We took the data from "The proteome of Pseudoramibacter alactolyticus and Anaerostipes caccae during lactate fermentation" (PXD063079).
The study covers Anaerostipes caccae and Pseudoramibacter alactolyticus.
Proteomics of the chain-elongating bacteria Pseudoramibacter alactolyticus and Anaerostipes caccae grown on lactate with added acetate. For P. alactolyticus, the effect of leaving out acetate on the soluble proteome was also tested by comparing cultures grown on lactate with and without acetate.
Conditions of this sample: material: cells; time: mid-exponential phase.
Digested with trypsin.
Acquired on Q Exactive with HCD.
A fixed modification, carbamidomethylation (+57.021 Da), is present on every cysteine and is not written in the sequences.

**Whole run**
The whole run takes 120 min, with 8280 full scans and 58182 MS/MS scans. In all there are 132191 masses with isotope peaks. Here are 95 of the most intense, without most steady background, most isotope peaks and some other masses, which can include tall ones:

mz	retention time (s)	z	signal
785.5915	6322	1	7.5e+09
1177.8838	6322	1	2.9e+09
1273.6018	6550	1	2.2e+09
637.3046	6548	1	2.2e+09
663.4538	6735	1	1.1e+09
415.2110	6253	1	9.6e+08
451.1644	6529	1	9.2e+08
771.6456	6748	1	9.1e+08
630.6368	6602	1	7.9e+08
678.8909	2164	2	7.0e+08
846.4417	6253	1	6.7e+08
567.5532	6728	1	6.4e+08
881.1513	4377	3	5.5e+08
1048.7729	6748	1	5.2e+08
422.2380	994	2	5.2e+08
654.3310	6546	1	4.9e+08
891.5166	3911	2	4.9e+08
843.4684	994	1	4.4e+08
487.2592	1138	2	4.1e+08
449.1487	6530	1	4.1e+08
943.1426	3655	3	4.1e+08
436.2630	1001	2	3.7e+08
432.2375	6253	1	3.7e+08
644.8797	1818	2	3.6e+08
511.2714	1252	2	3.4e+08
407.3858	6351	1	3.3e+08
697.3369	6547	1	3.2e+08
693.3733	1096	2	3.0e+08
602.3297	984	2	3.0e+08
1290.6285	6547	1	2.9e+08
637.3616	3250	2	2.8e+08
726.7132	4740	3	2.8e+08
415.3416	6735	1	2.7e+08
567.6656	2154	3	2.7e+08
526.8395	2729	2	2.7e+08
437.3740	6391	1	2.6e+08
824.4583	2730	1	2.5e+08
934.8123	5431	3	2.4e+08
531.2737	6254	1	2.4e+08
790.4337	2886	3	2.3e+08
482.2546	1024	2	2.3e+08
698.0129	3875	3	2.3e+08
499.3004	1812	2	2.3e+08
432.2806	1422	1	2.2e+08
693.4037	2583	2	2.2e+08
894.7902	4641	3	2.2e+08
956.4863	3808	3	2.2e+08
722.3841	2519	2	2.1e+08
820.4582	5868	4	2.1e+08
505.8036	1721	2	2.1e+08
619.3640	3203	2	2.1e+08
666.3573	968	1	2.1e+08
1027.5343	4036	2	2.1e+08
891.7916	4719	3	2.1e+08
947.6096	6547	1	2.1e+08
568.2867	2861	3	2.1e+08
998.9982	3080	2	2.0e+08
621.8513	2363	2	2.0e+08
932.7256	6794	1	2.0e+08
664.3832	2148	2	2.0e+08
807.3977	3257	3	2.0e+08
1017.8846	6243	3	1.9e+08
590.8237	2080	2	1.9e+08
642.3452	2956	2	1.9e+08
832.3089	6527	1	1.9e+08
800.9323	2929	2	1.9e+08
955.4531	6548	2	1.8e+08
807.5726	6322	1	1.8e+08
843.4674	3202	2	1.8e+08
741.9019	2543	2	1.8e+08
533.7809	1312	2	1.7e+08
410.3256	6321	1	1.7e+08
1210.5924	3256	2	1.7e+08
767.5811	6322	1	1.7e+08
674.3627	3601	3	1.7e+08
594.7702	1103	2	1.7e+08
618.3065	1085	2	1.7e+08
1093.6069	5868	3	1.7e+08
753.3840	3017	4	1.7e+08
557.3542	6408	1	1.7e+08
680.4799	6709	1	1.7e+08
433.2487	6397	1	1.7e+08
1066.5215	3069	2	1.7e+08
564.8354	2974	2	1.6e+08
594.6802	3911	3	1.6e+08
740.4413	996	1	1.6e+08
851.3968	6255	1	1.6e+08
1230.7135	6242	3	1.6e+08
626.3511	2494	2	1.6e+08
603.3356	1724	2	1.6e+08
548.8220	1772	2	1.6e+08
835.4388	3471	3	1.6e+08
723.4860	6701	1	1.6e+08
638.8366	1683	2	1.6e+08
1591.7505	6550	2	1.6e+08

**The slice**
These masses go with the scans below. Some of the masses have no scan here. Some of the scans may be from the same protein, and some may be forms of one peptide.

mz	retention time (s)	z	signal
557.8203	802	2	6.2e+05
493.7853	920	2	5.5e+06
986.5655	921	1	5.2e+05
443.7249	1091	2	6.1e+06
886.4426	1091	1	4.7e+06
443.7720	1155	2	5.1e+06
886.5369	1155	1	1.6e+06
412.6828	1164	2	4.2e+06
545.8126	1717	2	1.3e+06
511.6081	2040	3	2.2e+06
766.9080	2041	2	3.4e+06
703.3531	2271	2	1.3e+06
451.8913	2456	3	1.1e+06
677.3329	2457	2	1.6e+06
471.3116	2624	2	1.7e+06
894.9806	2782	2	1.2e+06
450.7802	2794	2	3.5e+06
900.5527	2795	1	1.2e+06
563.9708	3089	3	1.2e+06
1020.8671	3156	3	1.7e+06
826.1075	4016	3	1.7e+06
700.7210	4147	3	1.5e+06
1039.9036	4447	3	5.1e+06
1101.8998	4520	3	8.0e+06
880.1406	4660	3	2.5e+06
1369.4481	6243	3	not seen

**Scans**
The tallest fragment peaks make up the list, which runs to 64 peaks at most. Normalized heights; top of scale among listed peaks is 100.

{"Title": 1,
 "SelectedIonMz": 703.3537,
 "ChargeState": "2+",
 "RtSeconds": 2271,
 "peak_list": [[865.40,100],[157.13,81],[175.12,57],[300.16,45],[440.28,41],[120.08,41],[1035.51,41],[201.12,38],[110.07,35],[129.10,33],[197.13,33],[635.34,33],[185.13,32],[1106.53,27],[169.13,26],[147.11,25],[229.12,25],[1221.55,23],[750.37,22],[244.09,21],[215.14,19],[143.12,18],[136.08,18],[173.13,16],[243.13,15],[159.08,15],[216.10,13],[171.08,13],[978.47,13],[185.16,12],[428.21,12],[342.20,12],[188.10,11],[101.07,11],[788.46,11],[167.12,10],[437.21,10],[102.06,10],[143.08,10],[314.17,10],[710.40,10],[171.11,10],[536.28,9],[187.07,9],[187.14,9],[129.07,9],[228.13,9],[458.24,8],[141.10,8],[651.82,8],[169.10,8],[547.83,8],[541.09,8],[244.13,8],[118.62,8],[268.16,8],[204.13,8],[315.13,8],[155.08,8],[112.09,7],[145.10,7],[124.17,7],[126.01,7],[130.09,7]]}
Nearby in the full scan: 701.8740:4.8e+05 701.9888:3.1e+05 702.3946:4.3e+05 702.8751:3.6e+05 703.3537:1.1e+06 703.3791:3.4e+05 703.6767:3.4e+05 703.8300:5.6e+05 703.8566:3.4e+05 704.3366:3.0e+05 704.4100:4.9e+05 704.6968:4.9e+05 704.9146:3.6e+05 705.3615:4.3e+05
Fragment assignments: y1 +R (175.12), y3 +FD (437.21), y4 +V (536.28), y5 +V (635.34), y6 +D (750.37), y7 +N[Deamidated] (865.40), y8 +I (978.47), y9 +G (1035.51), y10 +A (1106.53), b2 +AL (185.13), b3 +D (300.16), b5 +AG (428.21), b2-H2O (167.12), a2 (157.13), internal-AG-CO (101.07), internal-AG (129.07), internal-GI-CO (143.12), internal-DA-CO (159.08), internal-GI (171.11), internal-DA (187.07), internal-LD-CO (201.12), internal-LD (229.12), internal-DAG (244.09), internal-DVV (314.17), imm R-NH3 (112.09), imm F (120.08)
ID: ALDAGIN[Deamidated]DVVFDR (very strong, 99%)
Protein: Large ribosomal subunit protein uL18 (rplR, E6MHL0)

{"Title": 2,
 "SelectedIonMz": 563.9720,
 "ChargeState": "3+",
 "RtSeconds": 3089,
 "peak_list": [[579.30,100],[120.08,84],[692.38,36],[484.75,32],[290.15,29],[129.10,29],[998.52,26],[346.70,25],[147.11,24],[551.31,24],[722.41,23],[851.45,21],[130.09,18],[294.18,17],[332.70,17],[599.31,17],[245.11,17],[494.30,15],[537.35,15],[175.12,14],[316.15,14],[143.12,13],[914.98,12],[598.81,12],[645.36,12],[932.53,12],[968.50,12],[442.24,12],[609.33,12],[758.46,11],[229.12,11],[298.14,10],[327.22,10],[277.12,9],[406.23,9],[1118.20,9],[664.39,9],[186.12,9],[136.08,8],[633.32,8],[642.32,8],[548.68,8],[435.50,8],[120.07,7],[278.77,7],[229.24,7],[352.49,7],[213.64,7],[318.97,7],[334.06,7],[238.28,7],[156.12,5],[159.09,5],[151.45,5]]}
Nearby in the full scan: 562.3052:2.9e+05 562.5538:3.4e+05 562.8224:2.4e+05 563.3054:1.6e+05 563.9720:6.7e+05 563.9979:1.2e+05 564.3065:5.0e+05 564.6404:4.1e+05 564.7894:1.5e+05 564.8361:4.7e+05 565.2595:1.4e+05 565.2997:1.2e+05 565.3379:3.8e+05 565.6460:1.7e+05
Fragment assignments: y1 +K (147.11), y2 +F (294.18), y4 +SL (494.30), y5 +D (609.33), y6 +L (722.41), y7 +E (851.45), y8 +F (998.52), b3 +GLR (327.22), b4 +D (442.24), b5 +H (579.30), b5²⁺ (290.15), b6 +L (692.38), b6²⁺ (346.70), b8 +FE (968.50), b8²⁺ (484.75), b10²⁺ +LD (598.81), b11²⁺ +S (642.32), y1-H2O (129.10), y1-NH3 (130.09), b11-H2O²⁺ (633.32), a2 (143.12), a5 (551.31), a6 (664.39), internal-LD (229.12), internal-FE (277.12), internal-LDS-H2O (298.14), internal-LDS (316.15), imm F (120.08), b10²⁺ 13C (599.31)
ID: GLRDHLFELDSLFK (very strong, 99%)
Protein: 3-dehydroquinate synthase (aroB, E6ME62)

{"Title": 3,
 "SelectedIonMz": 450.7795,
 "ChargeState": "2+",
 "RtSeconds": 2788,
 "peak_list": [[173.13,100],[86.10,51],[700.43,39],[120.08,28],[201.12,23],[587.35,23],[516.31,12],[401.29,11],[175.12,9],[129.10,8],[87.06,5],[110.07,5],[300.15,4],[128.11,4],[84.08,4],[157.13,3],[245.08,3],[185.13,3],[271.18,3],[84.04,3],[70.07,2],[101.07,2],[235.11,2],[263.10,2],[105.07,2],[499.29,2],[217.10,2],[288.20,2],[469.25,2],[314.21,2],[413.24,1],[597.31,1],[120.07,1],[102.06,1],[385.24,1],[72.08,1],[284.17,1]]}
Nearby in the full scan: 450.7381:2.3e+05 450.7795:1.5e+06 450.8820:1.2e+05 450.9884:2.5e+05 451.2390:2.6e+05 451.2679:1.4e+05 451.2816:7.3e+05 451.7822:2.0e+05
Fragment assignments: y1 +R (175.12), y2 +I (288.20), y4 +EV (516.31), y5 +A (587.35), y6 +L (700.43), b2 +VT (201.12), b3 +L (314.21), b4 +A (385.24), y2-NH3 (271.18), y4-NH3 (499.29), a2 (173.13), internal-LA-CO (157.13), internal-LA (185.13), internal-AEV (300.15), internal-LAEV (413.24), imm V (72.08), imm E-H2O (84.04), imm L/I (86.10), imm E (102.06)
ID: VTLAEVIR (strong, 95%)
Protein: Formate/nitrite transporter (fnt, E6MHT8)

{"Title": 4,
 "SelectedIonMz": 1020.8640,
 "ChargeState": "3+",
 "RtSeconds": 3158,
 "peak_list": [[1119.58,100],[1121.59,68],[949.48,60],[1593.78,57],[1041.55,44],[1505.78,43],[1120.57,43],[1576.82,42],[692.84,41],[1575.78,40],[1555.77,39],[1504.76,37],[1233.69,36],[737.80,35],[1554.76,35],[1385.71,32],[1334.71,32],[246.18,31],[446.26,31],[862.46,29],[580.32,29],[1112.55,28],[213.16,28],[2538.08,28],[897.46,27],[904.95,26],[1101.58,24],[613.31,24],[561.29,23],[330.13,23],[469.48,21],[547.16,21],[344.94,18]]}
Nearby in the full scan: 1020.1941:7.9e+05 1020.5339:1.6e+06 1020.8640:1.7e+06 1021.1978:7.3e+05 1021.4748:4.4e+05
Fragment assignments: y2 +VK (246.18), y4 +AE (446.26), y5 +D (561.29), y8 +STL (862.46), y9 +S (949.48), y11 +VA (1119.58), y15 (1504.76), b5 (580.32), b9 (1041.55), b12²⁺ +IDD (692.84), b14 +VA (1554.76), y11-H2O (1101.58), b15-H2O (1593.78), b17-H2O²⁺ (904.95), internal-VI (213.16), internal-DDV (330.13), b14 13C (1555.77)
ID: SNKHIYAQVIDDVAGNTLVASSTLDAEVK picked at isotope +2 (moderate, 80%); alternatively SNKHIYAQVIDDVAGN[Deamidated]TLVASSTLDAEVK picked at isotope +1 (very weak, 10%)
The extra dalton could be deamidation or an isotope peak.
Protein: Large ribosomal subunit protein uL18 (rplR, E6MHL0)

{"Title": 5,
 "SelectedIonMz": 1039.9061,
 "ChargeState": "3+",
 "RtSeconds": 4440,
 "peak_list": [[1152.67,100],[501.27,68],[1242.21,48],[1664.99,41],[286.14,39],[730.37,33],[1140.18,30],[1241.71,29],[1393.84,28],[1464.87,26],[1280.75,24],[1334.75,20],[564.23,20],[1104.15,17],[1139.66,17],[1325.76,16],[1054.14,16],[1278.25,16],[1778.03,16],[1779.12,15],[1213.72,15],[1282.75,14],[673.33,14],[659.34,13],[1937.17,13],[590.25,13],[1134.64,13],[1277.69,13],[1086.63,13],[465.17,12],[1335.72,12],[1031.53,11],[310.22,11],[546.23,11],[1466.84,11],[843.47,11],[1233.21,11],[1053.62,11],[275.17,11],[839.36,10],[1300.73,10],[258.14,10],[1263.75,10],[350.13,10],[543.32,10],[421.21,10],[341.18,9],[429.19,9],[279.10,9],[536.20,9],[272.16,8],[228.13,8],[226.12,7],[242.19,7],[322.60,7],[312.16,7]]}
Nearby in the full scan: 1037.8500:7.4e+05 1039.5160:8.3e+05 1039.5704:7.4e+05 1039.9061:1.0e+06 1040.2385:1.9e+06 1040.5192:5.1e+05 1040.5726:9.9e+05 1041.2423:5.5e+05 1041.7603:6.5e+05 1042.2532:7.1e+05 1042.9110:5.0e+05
Fragment assignments: y2 +QK (275.17), y4 +PE (501.27), y6 +GT (659.34), y7 +A (730.37), y8 +I (843.47), y11 +PVL (1152.67), y12 +K (1280.75), y13 +L (1393.84), y14 +A (1464.87), y16 +SL (1664.99), y21²⁺ (1053.62), y22²⁺ +T (1104.15), y23²⁺ +A (1139.66), y25²⁺ +GF (1241.71), y27²⁺ +DA (1334.75), b3 +VGE (286.14), b5 +YD (564.23), b8 +AGF (839.36), b21²⁺ (1031.53), y11-H2O (1134.64), y12-NH3 (1263.75), y25-NH3²⁺ (1233.21), y27-H2O²⁺ (1325.76), b5-H2O (546.23), a3 (258.14), internal-LK (242.19), internal-TGL (272.16), internal-YD (279.10), internal-GEY (350.13), y25²⁺ 13C (1242.21)
ID: VGEYDAGFATGLSAISLALKPVLIAGTPEQK picked at isotope +1 (very strong, 99%)
Protein: Acyl-CoA dehydrogenase, C-terminal domain protein (HMP0721_2031, E6MJ46)

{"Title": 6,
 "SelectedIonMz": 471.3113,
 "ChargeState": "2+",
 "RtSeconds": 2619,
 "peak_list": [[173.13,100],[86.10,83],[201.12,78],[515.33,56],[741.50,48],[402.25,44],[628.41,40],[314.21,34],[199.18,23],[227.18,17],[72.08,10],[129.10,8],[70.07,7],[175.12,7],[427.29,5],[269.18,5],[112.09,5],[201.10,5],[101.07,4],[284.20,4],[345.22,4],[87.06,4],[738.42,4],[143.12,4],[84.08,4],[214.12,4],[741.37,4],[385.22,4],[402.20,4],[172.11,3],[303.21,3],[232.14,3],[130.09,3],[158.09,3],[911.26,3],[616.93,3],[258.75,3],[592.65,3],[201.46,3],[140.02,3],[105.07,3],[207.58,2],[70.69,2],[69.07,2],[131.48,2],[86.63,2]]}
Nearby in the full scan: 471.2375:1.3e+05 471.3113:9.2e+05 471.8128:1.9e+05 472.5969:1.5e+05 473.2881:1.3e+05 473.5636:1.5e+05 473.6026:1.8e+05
Fragment assignments: y1 +R (175.12), y2 +G (232.14), y3 +L (345.22), y4 +G (402.25), y5 +I (515.33), y6 +L (628.41), y7 +L (741.50), b2 +SI (201.12), b3 +L (314.21), b4 +L (427.29), y1-NH3 (158.09), y4-NH3 (385.22), a2 (173.13), internal-IL-CO (199.18), internal-IL (227.18), internal-LIG (284.20), imm L/I (86.10), imm R-NH3 (112.09)
ID: SILLIGLGR (very strong, 99%)
Protein: TrkA N-terminal domain protein (HMP0721_1818, E6MII3)

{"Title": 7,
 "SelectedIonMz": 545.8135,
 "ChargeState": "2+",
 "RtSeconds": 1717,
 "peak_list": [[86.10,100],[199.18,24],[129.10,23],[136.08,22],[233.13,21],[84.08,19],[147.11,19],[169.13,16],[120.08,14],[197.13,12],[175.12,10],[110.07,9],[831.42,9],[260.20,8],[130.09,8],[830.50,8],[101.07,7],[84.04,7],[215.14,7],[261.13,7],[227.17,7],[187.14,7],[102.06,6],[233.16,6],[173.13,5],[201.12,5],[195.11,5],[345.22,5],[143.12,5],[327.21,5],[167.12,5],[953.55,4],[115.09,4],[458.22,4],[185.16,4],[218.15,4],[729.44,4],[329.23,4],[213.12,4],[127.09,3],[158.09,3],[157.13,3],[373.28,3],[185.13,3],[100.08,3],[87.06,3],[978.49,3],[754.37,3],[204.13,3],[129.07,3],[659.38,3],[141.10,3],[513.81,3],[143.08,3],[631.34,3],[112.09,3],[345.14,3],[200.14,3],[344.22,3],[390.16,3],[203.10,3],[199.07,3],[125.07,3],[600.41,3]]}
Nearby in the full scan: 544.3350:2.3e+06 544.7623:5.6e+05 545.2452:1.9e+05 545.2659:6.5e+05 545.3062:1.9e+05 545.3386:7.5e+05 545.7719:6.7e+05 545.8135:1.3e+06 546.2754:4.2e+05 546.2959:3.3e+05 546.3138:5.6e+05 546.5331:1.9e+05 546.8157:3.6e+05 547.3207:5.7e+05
Fragment assignments: y1 +K (147.11), y2 +I (260.20), y3 +I (373.28), y5 +NI (600.41), y6 +E (729.44), y7 +T (830.50), b2 +M[Oxidation]L (261.13), b7 (831.42), y1-H2O (129.10), y1-NH3 (130.09), b2-CH4SO (197.13), a2 (233.13), parent-CH4SO²⁺ (513.81), internal-LTEN (458.22), imm E-H2O (84.04), imm K-NH3 (84.08), imm L/I (86.10), imm N (87.06), imm E (102.06)
ID: M[Oxidation]LTENIIIK (strong, 85%)
Protein: Phosphocarrier, HPr family (HMP0721_0942, E6MG09)

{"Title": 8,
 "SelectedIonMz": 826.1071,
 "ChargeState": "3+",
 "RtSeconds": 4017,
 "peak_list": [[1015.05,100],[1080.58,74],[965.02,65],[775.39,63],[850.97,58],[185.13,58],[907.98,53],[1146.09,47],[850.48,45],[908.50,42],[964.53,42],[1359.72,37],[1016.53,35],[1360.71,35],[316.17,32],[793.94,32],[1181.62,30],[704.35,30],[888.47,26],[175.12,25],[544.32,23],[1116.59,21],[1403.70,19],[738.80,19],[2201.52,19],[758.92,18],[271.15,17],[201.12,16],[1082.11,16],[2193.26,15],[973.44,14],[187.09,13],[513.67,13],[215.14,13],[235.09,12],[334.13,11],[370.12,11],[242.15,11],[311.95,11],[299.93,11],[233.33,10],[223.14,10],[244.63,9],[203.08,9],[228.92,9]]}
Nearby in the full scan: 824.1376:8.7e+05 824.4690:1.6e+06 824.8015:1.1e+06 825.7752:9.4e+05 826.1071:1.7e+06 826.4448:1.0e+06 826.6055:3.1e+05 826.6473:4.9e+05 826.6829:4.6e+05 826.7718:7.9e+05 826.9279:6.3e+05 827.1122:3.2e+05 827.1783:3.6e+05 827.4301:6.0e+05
Fragment assignments: y1 +R (175.12), y5 (544.32), y6 +C (704.35), y7 +A (775.39), y8 +I (888.47), y10 +GA (1016.53), y13 +PFV (1359.72), y15²⁺ +AR (793.94), y16²⁺ +L (850.48), y17²⁺ +D (907.98), y18²⁺ +L (964.53), y19²⁺ +T (1015.05), y20²⁺ +M (1080.58), y21²⁺ +M (1146.09), y22²⁺ +A (1181.62), b2 +IA (185.13), b3 +M (316.17), b10 (1116.59), b12 +PF (1360.71), b14²⁺ +VG (758.92), b16²⁺ +AI (850.97), internal-AM (203.08), internal-TL (215.14), internal-GAI (242.15), internal-AMM (334.13)
ID: IAMMTLDLARPFVGAIACGIAQR picked at isotope +1 (very strong, 99%)
Protein: Acyl-CoA dehydrogenase, C-terminal domain protein (HMP0721_2031, E6MJ46)

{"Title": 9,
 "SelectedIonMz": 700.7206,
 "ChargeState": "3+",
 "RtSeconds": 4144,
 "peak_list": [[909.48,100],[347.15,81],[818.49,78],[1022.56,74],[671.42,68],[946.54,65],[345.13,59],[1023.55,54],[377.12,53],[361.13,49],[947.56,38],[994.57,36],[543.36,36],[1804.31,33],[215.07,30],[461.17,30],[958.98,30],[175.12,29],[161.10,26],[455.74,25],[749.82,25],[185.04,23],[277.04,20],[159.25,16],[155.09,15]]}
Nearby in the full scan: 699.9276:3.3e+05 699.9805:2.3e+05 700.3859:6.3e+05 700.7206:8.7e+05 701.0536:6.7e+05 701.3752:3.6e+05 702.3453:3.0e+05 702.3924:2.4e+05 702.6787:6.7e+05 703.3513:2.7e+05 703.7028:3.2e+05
Fragment assignments: y1 +R (175.12), y5 (543.36), y7 +GA (671.42), y8 +F (818.49), y10 +GA (946.54), b9 (909.48), b10 +L (1022.56), a10 (994.57)
ID: DVVRPDVAGLMGAFGAALIAR picked at isotope +1 (strong, 90%)
Protein: Putative CoA-substrate-specific enzyme activase (HMP0721_0746, E6MFG3)

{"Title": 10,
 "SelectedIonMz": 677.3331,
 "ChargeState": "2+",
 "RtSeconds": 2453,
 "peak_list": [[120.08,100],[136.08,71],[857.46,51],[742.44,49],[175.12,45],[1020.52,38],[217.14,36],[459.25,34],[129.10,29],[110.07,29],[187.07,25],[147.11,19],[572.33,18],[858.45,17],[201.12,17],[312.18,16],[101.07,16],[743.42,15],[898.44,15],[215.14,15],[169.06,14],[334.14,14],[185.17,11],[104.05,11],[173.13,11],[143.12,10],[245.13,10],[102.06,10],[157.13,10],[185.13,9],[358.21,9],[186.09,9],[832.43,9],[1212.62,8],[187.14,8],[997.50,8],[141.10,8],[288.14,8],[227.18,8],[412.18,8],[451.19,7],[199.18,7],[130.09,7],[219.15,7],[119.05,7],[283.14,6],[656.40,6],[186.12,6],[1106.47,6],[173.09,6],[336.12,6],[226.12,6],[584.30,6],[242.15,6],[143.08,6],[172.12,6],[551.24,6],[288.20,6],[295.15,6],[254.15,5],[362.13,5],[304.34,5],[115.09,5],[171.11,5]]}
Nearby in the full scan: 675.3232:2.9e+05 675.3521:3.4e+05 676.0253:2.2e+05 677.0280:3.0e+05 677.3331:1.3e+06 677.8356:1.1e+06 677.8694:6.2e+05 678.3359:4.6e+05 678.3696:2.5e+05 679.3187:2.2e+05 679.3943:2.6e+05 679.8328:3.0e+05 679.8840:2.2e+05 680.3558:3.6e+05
Fragment assignments: y1 +R (175.12), y2 +H (312.18), y3 +F (459.25), y4 +I (572.33), y6 +GL (742.44), y7 +D (857.46), y8 +Y (1020.52), y9²⁺ +F (584.30), b2 +EG (187.07), b3 +F (334.14), y2-NH3 (295.15), b2-H2O (169.06), a1 (102.06), internal-GL-CO (143.12), internal-GL (171.11), internal-LI-CO (199.18), internal-LI (227.18), internal-YDG (336.12), imm H (110.07), imm F (120.08), imm Y (136.08)
ID: EGFYDGLIFHR (very strong, 99%)
Protein: Peptidyl-prolyl cis-trans isomerase (HMP0721_0451, E6MEL8)

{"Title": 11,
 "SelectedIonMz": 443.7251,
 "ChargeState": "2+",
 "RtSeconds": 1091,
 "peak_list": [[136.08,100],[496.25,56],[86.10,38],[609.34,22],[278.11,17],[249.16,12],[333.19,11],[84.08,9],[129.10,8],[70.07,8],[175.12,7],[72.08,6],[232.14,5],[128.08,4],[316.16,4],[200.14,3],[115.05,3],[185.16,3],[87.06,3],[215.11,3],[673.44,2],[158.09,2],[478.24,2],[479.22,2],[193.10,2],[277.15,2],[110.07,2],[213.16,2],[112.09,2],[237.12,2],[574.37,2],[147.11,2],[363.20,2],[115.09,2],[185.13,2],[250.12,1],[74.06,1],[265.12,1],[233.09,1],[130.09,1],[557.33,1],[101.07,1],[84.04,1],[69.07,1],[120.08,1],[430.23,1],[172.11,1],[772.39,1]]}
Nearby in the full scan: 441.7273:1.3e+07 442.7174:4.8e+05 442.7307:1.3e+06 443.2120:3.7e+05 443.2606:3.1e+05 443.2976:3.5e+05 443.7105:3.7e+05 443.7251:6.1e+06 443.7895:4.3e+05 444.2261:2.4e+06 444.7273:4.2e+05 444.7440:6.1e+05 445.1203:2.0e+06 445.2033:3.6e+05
Fragment assignments: y1 +R (175.12), y2 +G (232.14), y3 +T (333.19), y4 +Y (496.25), y5 +I (609.34), y6 +Y (772.39), b2 +GG (115.05), b3 +Y (278.11), y1-NH3 (158.09), y2-NH3 (215.11), y3-NH3 (316.16), y4-H2O (478.24), y4-NH3 (479.22), a2 (87.06), a3 (250.12), internal-YT-CO (237.12), internal-YI-CO (249.16), internal-YT (265.12), internal-YI (277.15), imm T (74.06), imm L/I (86.10), imm R-NH3 (112.09), imm Y (136.08)
ID: GGYIYTGR (very strong, 99%)
Protein: Large ribosomal subunit protein uL18 (rplR, E6MHL0)

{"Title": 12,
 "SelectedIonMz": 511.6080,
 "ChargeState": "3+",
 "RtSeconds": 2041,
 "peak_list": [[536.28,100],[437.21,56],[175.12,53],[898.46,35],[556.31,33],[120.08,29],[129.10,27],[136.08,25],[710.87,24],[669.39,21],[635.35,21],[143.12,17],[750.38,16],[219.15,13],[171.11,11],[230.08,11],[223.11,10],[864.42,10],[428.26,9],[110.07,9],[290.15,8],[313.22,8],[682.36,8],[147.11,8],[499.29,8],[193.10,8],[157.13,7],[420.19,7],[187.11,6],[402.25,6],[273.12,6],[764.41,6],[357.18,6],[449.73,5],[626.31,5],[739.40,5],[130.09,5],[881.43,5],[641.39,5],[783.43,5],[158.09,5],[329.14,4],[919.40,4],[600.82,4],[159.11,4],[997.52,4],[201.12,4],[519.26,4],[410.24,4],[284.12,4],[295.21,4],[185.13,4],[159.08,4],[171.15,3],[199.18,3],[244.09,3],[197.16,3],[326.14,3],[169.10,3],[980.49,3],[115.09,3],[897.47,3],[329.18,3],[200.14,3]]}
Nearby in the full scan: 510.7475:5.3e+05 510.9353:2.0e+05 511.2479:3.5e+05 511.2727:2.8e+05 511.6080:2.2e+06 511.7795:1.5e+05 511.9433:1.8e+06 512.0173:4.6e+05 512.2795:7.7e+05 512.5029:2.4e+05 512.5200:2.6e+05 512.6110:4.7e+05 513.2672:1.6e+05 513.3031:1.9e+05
Against scan 1, this peptide measures about 127.11 Da heavier. Recurring here: scan 1's y1, y3, y4, y5 and y6.
Fragment assignments: y1 +R (175.12), y2 +D (290.15), y3 +F (437.21), y4 +V (536.28), y5 +V (635.35), y6 +D (750.38), y7 +N (864.42), b2 +KA (200.14), b3 +L (313.22), b5 +DA (499.29), b6 +G (556.31), b7 +I (669.39), b8 +N (783.43), b9 +D (898.46), b9²⁺ (449.73), y1-NH3 (158.09), y2-NH3 (273.12), y3-NH3 (420.19), y4-NH3 (519.26), b3-H2O (295.21), b4-H2O (410.24), b9-NH3 (881.43), internal-GI-CO (143.12), internal-AL-CO (157.13), internal-GI (171.11), internal-AL (185.13), internal-ND (230.08), internal-DAG (244.09), internal-NDV (329.14), internal-LDAG (357.18), imm F (120.08)
ID: KALDAGINDVVFDR (very strong, 99%)
Protein: Large ribosomal subunit protein uL18 (rplR, E6MHL0)

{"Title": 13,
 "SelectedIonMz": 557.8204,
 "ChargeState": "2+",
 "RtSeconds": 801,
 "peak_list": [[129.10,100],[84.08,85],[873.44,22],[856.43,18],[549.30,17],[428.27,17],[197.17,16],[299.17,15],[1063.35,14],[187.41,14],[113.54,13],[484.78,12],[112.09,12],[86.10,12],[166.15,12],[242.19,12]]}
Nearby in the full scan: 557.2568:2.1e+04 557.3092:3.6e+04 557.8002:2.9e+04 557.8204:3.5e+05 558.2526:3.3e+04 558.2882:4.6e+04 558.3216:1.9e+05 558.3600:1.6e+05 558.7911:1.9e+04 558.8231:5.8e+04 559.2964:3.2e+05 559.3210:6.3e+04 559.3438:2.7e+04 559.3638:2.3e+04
Fragment assignments: y3 +RPR (428.27), y8 (873.44), b2 +KI (242.19), y8-NH3 (856.43), parent-NH3²⁺ (549.30), imm K-NH3 (84.08), imm L/I (86.10), imm R-NH3 (112.09)
ID: KISGTAERPR (weak, 60%)
Protein: Large ribosomal subunit protein uL18 (rplR, E6MHL0), if the peptide is right

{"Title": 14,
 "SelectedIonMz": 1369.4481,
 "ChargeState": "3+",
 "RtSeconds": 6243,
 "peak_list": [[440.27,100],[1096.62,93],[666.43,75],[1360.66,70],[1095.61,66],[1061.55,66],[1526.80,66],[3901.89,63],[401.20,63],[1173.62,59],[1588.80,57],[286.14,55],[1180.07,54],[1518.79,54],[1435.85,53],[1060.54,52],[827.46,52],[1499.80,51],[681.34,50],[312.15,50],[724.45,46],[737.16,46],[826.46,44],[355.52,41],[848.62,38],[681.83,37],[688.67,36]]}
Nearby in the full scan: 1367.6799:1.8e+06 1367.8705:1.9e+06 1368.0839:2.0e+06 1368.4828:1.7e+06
Fragment assignments: -
ID: unknown

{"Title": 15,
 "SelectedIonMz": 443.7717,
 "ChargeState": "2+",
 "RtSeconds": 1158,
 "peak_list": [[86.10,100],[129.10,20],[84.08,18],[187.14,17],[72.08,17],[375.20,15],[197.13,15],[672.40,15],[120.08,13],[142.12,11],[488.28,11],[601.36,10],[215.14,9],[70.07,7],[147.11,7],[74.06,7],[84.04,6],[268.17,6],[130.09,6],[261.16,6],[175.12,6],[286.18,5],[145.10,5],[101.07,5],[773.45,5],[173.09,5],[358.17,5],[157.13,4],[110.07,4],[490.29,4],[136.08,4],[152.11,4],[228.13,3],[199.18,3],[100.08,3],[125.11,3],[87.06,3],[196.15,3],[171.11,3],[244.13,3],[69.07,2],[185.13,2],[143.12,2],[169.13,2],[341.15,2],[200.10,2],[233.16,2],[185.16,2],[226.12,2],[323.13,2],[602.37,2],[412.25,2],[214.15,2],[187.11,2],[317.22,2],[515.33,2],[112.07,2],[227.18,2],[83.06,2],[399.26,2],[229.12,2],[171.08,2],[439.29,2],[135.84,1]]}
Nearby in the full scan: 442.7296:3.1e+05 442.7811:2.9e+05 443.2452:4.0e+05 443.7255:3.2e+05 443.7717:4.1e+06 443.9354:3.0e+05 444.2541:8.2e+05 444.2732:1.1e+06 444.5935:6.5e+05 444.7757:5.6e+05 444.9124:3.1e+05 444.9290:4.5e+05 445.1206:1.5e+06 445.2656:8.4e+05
Fragment assignments: y1 +K (147.11), y2 +N (261.16), y3 +N (375.20), y4 +I (488.28), y5 +L (601.36), y6 +A (672.40), y7 +T (773.45), b2 +LT (215.14), b3 +A (286.18), b4 +L (399.26), y1-H2O (129.10), y1-NH3 (130.09), y2-NH3 (244.13), y3-NH3 (358.17), b2-H2O (197.13), b3-H2O (268.17), a2 (187.14), internal-TA-CO (145.10), internal-AL-CO (157.13), internal-TA (173.09), internal-AL (185.13), internal-LI-CO (199.18), internal-LI (227.18), internal-IN (228.13), internal-ALIN (412.25), imm T (74.06), imm K-NH3 (84.08), imm L/I (86.10), imm N (87.06)
ID: LTALINNK (very strong, 99%)
Protein: Phosphocarrier, HPr family (HMP0721_0942, E6MG09)

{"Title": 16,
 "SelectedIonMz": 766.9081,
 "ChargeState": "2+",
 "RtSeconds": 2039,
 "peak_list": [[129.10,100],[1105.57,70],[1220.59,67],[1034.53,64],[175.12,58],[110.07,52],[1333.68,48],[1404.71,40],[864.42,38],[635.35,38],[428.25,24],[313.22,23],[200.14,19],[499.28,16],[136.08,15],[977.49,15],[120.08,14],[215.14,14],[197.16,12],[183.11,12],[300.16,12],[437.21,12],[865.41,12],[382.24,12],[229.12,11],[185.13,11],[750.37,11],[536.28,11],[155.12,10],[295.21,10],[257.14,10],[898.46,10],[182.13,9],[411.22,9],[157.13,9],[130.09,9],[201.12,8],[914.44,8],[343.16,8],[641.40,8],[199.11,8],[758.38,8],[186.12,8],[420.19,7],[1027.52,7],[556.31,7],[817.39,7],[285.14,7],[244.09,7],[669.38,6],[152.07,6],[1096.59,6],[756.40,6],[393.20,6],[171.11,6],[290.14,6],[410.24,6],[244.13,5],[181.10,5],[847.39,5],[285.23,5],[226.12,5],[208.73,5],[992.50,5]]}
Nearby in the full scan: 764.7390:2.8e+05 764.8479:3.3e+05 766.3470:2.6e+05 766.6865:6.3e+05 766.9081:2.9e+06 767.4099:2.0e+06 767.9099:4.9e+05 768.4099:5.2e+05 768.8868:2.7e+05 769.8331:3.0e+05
Same neutral mass as scan 12, in a different charge state and at about the same time. The peaks in common include that scan's b9, y1, y2, y3, y4, y5, y6 and y7.
Fragment assignments: y1 +R (175.12), y2 +D (290.14), y3 +F (437.21), y4 +V (536.28), y5 +V (635.35), y6 +D (750.37), y7 +N (864.42), y8 +I (977.49), y9 +G (1034.53), y10 +A (1105.57), y11 +D (1220.59), y12 +L (1333.68), y13 +A (1404.71), b2 +KA (200.14), b3 +L (313.22), b4 +D (428.25), b5 +A (499.28), b6 +G (556.31), b7 +I (669.38), b9 +ND (898.46), b11 +VV (1096.59), y3-NH3 (420.19), y7-NH3 (847.39), b2-H2O (182.13), b2-NH3 (183.11), b3-H2O (295.21), b4-H2O (410.24), b4-NH3 (411.22), a3 (285.23), a7 (641.40), parent-NH3²⁺ (758.38), internal-AL-CO (157.13), internal-GI (171.11), internal-AL (185.13), internal-LD-CO (201.12), internal-LD (229.12), internal-DAG (244.09), internal-ALD (300.16), internal-IND (343.16), imm F (120.08)
ID: KALDAGINDVVFDR (very strong, 99%)
Protein: Large ribosomal subunit protein uL18 (rplR, E6MHL0)

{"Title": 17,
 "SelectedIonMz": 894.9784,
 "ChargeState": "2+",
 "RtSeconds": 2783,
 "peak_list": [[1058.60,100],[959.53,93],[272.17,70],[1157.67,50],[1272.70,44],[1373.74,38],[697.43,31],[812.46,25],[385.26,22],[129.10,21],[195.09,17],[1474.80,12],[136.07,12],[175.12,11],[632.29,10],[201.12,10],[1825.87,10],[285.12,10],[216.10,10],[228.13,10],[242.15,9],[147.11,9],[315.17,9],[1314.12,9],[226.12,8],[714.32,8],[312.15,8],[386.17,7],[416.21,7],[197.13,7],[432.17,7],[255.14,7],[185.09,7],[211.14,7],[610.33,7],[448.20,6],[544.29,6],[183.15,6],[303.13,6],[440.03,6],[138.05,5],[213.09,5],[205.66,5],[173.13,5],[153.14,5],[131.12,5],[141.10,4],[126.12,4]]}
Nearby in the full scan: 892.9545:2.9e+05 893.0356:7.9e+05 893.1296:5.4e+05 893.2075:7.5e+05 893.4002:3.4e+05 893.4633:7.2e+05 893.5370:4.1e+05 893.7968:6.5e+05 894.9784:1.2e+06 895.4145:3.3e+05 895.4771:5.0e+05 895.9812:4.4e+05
Fragment assignments: y1 +R (175.12), y2 +P (272.17), y3 +I (385.26), y6 +NVV (697.43), y7 +D (812.46), y8 +F (959.53), y9 +V (1058.60), y10 +V (1157.67), y11 +D (1272.70), y12 +T (1373.74), y13 +T (1474.80), b2 +LS (201.12), b3 +N (315.17), b4 +T (416.21), b6 +TD (632.29), y2-NH3 (255.14), b7-NH3 (714.32), a2 (173.13), internal-IP-CO (183.15), internal-IP (211.14), internal-NT (216.10), internal-SNT-H2O (285.12), internal-SNT (303.13), internal-NTTD (432.17)
ID: LSNTTDVVFDNVVIPR (very strong, 99%)
Protein: Acyl-CoA dehydrogenase, C-terminal domain protein (HMP0721_2031, E6MJ46)

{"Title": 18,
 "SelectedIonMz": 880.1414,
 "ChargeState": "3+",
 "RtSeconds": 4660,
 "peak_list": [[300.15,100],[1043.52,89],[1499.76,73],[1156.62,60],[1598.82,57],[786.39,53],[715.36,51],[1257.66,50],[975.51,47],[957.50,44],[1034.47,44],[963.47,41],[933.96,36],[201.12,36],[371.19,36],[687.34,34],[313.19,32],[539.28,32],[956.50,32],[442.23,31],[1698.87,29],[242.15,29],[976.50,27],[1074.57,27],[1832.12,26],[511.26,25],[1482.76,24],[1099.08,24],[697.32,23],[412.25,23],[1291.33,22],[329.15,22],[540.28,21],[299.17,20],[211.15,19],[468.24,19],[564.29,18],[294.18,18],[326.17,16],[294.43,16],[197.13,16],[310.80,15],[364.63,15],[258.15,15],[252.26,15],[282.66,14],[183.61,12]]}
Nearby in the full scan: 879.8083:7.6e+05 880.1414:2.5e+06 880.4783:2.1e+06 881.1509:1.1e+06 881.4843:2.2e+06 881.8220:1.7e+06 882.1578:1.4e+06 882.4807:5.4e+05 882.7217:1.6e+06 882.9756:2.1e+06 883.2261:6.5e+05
Fragment assignments: y6 (715.36), y7 +A (786.39), y9 +GL (956.50), y10 +S (1043.52), y11 +I (1156.62), y12 +T (1257.66), y14 +NQ (1499.76), y15 +V (1598.82), b3 +ADI (300.15), b4 +A (371.19), b5 +A (442.23), y14-NH3 (1482.76), b6-H2O (511.26), internal-IS (201.12), internal-LQ (242.15), internal-ASV (258.15), internal-QAV (299.17), internal-LQA (313.19), internal-VLQA (412.25), y9 13C (957.50)
ID: ADIAASVLQAVVNQTISGLACGHTIK picked at isotope +1 (strong, 85%)
Protein: Putative CoA-substrate-specific enzyme activase (HMP0721_0746, E6MFG3)

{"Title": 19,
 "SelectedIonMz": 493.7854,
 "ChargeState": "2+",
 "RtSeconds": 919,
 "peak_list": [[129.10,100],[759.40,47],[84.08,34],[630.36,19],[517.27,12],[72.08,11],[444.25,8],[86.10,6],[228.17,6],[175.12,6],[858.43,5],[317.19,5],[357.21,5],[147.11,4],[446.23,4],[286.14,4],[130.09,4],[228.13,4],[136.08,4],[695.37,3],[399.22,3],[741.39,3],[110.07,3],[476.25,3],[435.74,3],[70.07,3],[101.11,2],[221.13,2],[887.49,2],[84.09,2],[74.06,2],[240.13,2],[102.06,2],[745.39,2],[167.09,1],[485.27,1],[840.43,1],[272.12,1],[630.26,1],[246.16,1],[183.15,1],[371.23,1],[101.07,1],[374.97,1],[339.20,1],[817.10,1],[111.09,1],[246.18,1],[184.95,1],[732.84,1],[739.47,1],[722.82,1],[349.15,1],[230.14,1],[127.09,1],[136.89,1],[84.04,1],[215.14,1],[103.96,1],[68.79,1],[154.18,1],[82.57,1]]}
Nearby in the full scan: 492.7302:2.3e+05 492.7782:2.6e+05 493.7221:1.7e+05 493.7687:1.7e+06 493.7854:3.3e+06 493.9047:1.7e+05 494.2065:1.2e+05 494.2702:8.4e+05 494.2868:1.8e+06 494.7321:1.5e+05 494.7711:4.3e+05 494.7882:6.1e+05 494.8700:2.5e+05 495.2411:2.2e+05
Fragment assignments: y1 +R (175.12), y2 +A (246.16), y3 +A (317.19), y4 +E (446.23), y5 +A (517.27), y6 +L (630.36), y7 +E (759.40), y8 +K (887.49), y8²⁺ (444.25), b2 +VK (228.17), b3 +E (357.21), y7-H2O (741.39), y8-NH3²⁺ (435.74), b3-H2O (339.20), parent-NH3²⁺ (485.27), internal-AEA (272.12), internal-KEL (371.23), imm V (72.08), imm E-H2O (84.04), imm K-NH3 (84.08), imm L/I (86.10), imm K (101.11), imm E (102.06)
ID: VKELAEAAR (very strong, 99%)
Protein: Large ribosomal subunit protein uL18 (rplR, E6MHL0)

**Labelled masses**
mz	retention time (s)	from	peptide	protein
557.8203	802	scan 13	KISGTAERPR (uncertain)	rplR, if the peptide is right
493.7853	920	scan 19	VKELAEAAR	rplR
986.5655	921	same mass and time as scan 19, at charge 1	VKELAEAAR	rplR
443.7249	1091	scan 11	GGYIYTGR	rplR
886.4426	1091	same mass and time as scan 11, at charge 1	GGYIYTGR	rplR
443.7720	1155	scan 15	LTALINNK	Phosphocarrier, HPr family (E6MG09)
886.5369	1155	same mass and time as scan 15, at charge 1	LTALINNK	Phosphocarrier, HPr family (E6MG09)
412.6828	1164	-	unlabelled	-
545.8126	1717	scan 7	M[Oxidation]LTENIIIK	Phosphocarrier, HPr family (E6MG09)
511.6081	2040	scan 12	KALDAGINDVVFDR	rplR
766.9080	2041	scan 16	KALDAGINDVVFDR	rplR
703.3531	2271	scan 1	ALDAGIN[Deamidated]DVVFDR	rplR
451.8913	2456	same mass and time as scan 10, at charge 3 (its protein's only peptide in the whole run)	EGFYDGLIFHR	Peptidyl-prolyl cis-trans isomerase (E6MEL8) (rests on one peptide)
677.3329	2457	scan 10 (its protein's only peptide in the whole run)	EGFYDGLIFHR	Peptidyl-prolyl cis-trans isomerase (E6MEL8) (rests on one peptide)
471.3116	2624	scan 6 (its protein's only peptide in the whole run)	SILLIGLGR	TrkA N-terminal domain protein (E6MII3) (rests on one peptide)
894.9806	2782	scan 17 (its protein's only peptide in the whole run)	LSNTTDVVFDNVVIPR	Acyl-CoA dehydrogenase, C-terminal domain protein (E6MJ46) (rests on one peptide)
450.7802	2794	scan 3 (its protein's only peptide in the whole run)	VTLAEVIR	fnt (rests on one peptide)
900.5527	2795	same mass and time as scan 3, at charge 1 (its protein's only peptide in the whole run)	VTLAEVIR	fnt (rests on one peptide)
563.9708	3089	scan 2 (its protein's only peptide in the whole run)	GLRDHLFELDSLFK	aroB (rests on one peptide)
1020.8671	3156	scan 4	SNKHIYAQVIDDVAGNTLVASSTLDAEVK picked at isotope +2 (uncertain)	rplR
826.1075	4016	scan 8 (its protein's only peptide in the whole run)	IAMMTLDLARPFVGAIACGIAQR picked at isotope +1	Acyl-CoA dehydrogenase, C-terminal domain protein (E6MJ46) (rests on one peptide)
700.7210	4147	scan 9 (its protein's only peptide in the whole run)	DVVRPDVAGLMGAFGAALIAR picked at isotope +1	Putative CoA-substrate-specific enzyme activase (E6MFG3) (rests on one peptide)
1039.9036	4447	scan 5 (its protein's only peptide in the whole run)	VGEYDAGFATGLSAISLALKPVLIAGTPEQK picked at isotope +1	Acyl-CoA dehydrogenase, C-terminal domain protein (E6MJ46) (rests on one peptide)
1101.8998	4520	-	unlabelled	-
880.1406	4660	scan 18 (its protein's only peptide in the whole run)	ADIAASVLQAVVNQTISGLACGHTIK picked at isotope +1	Putative CoA-substrate-specific enzyme activase (E6MFG3) (rests on one peptide)
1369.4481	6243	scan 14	unlabelled	-

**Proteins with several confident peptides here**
- Scans 1, 4, 11, 12, 16 and 19: 5 peptides of Large ribosomal subunit protein uL18 (rplR, E6MHL0). These scans cover residues 36-64 and 86-116 of its 122 residues. Scan 13 may belong here too.
- Scans 5, 8 and 17: 3 peptides of Acyl-CoA dehydrogenase, C-terminal domain protein (HMP0721_2031, E6MJ46). These scans cover residues 76-106, 204-219 and 232-254 of its 377 residues.
- Scans 7 and 15: 2 peptides of Phosphocarrier, HPr family (HMP0721_0942, E6MG09). These scans cover residues 1-9 and 77-84 of its 90 residues.
- Scans 9 and 18: 2 peptides of Putative CoA-substrate-specific enzyme activase (HMP0721_0746, E6MFG3). These scans cover residues 181-206 and 554-574 of its 1418 residues.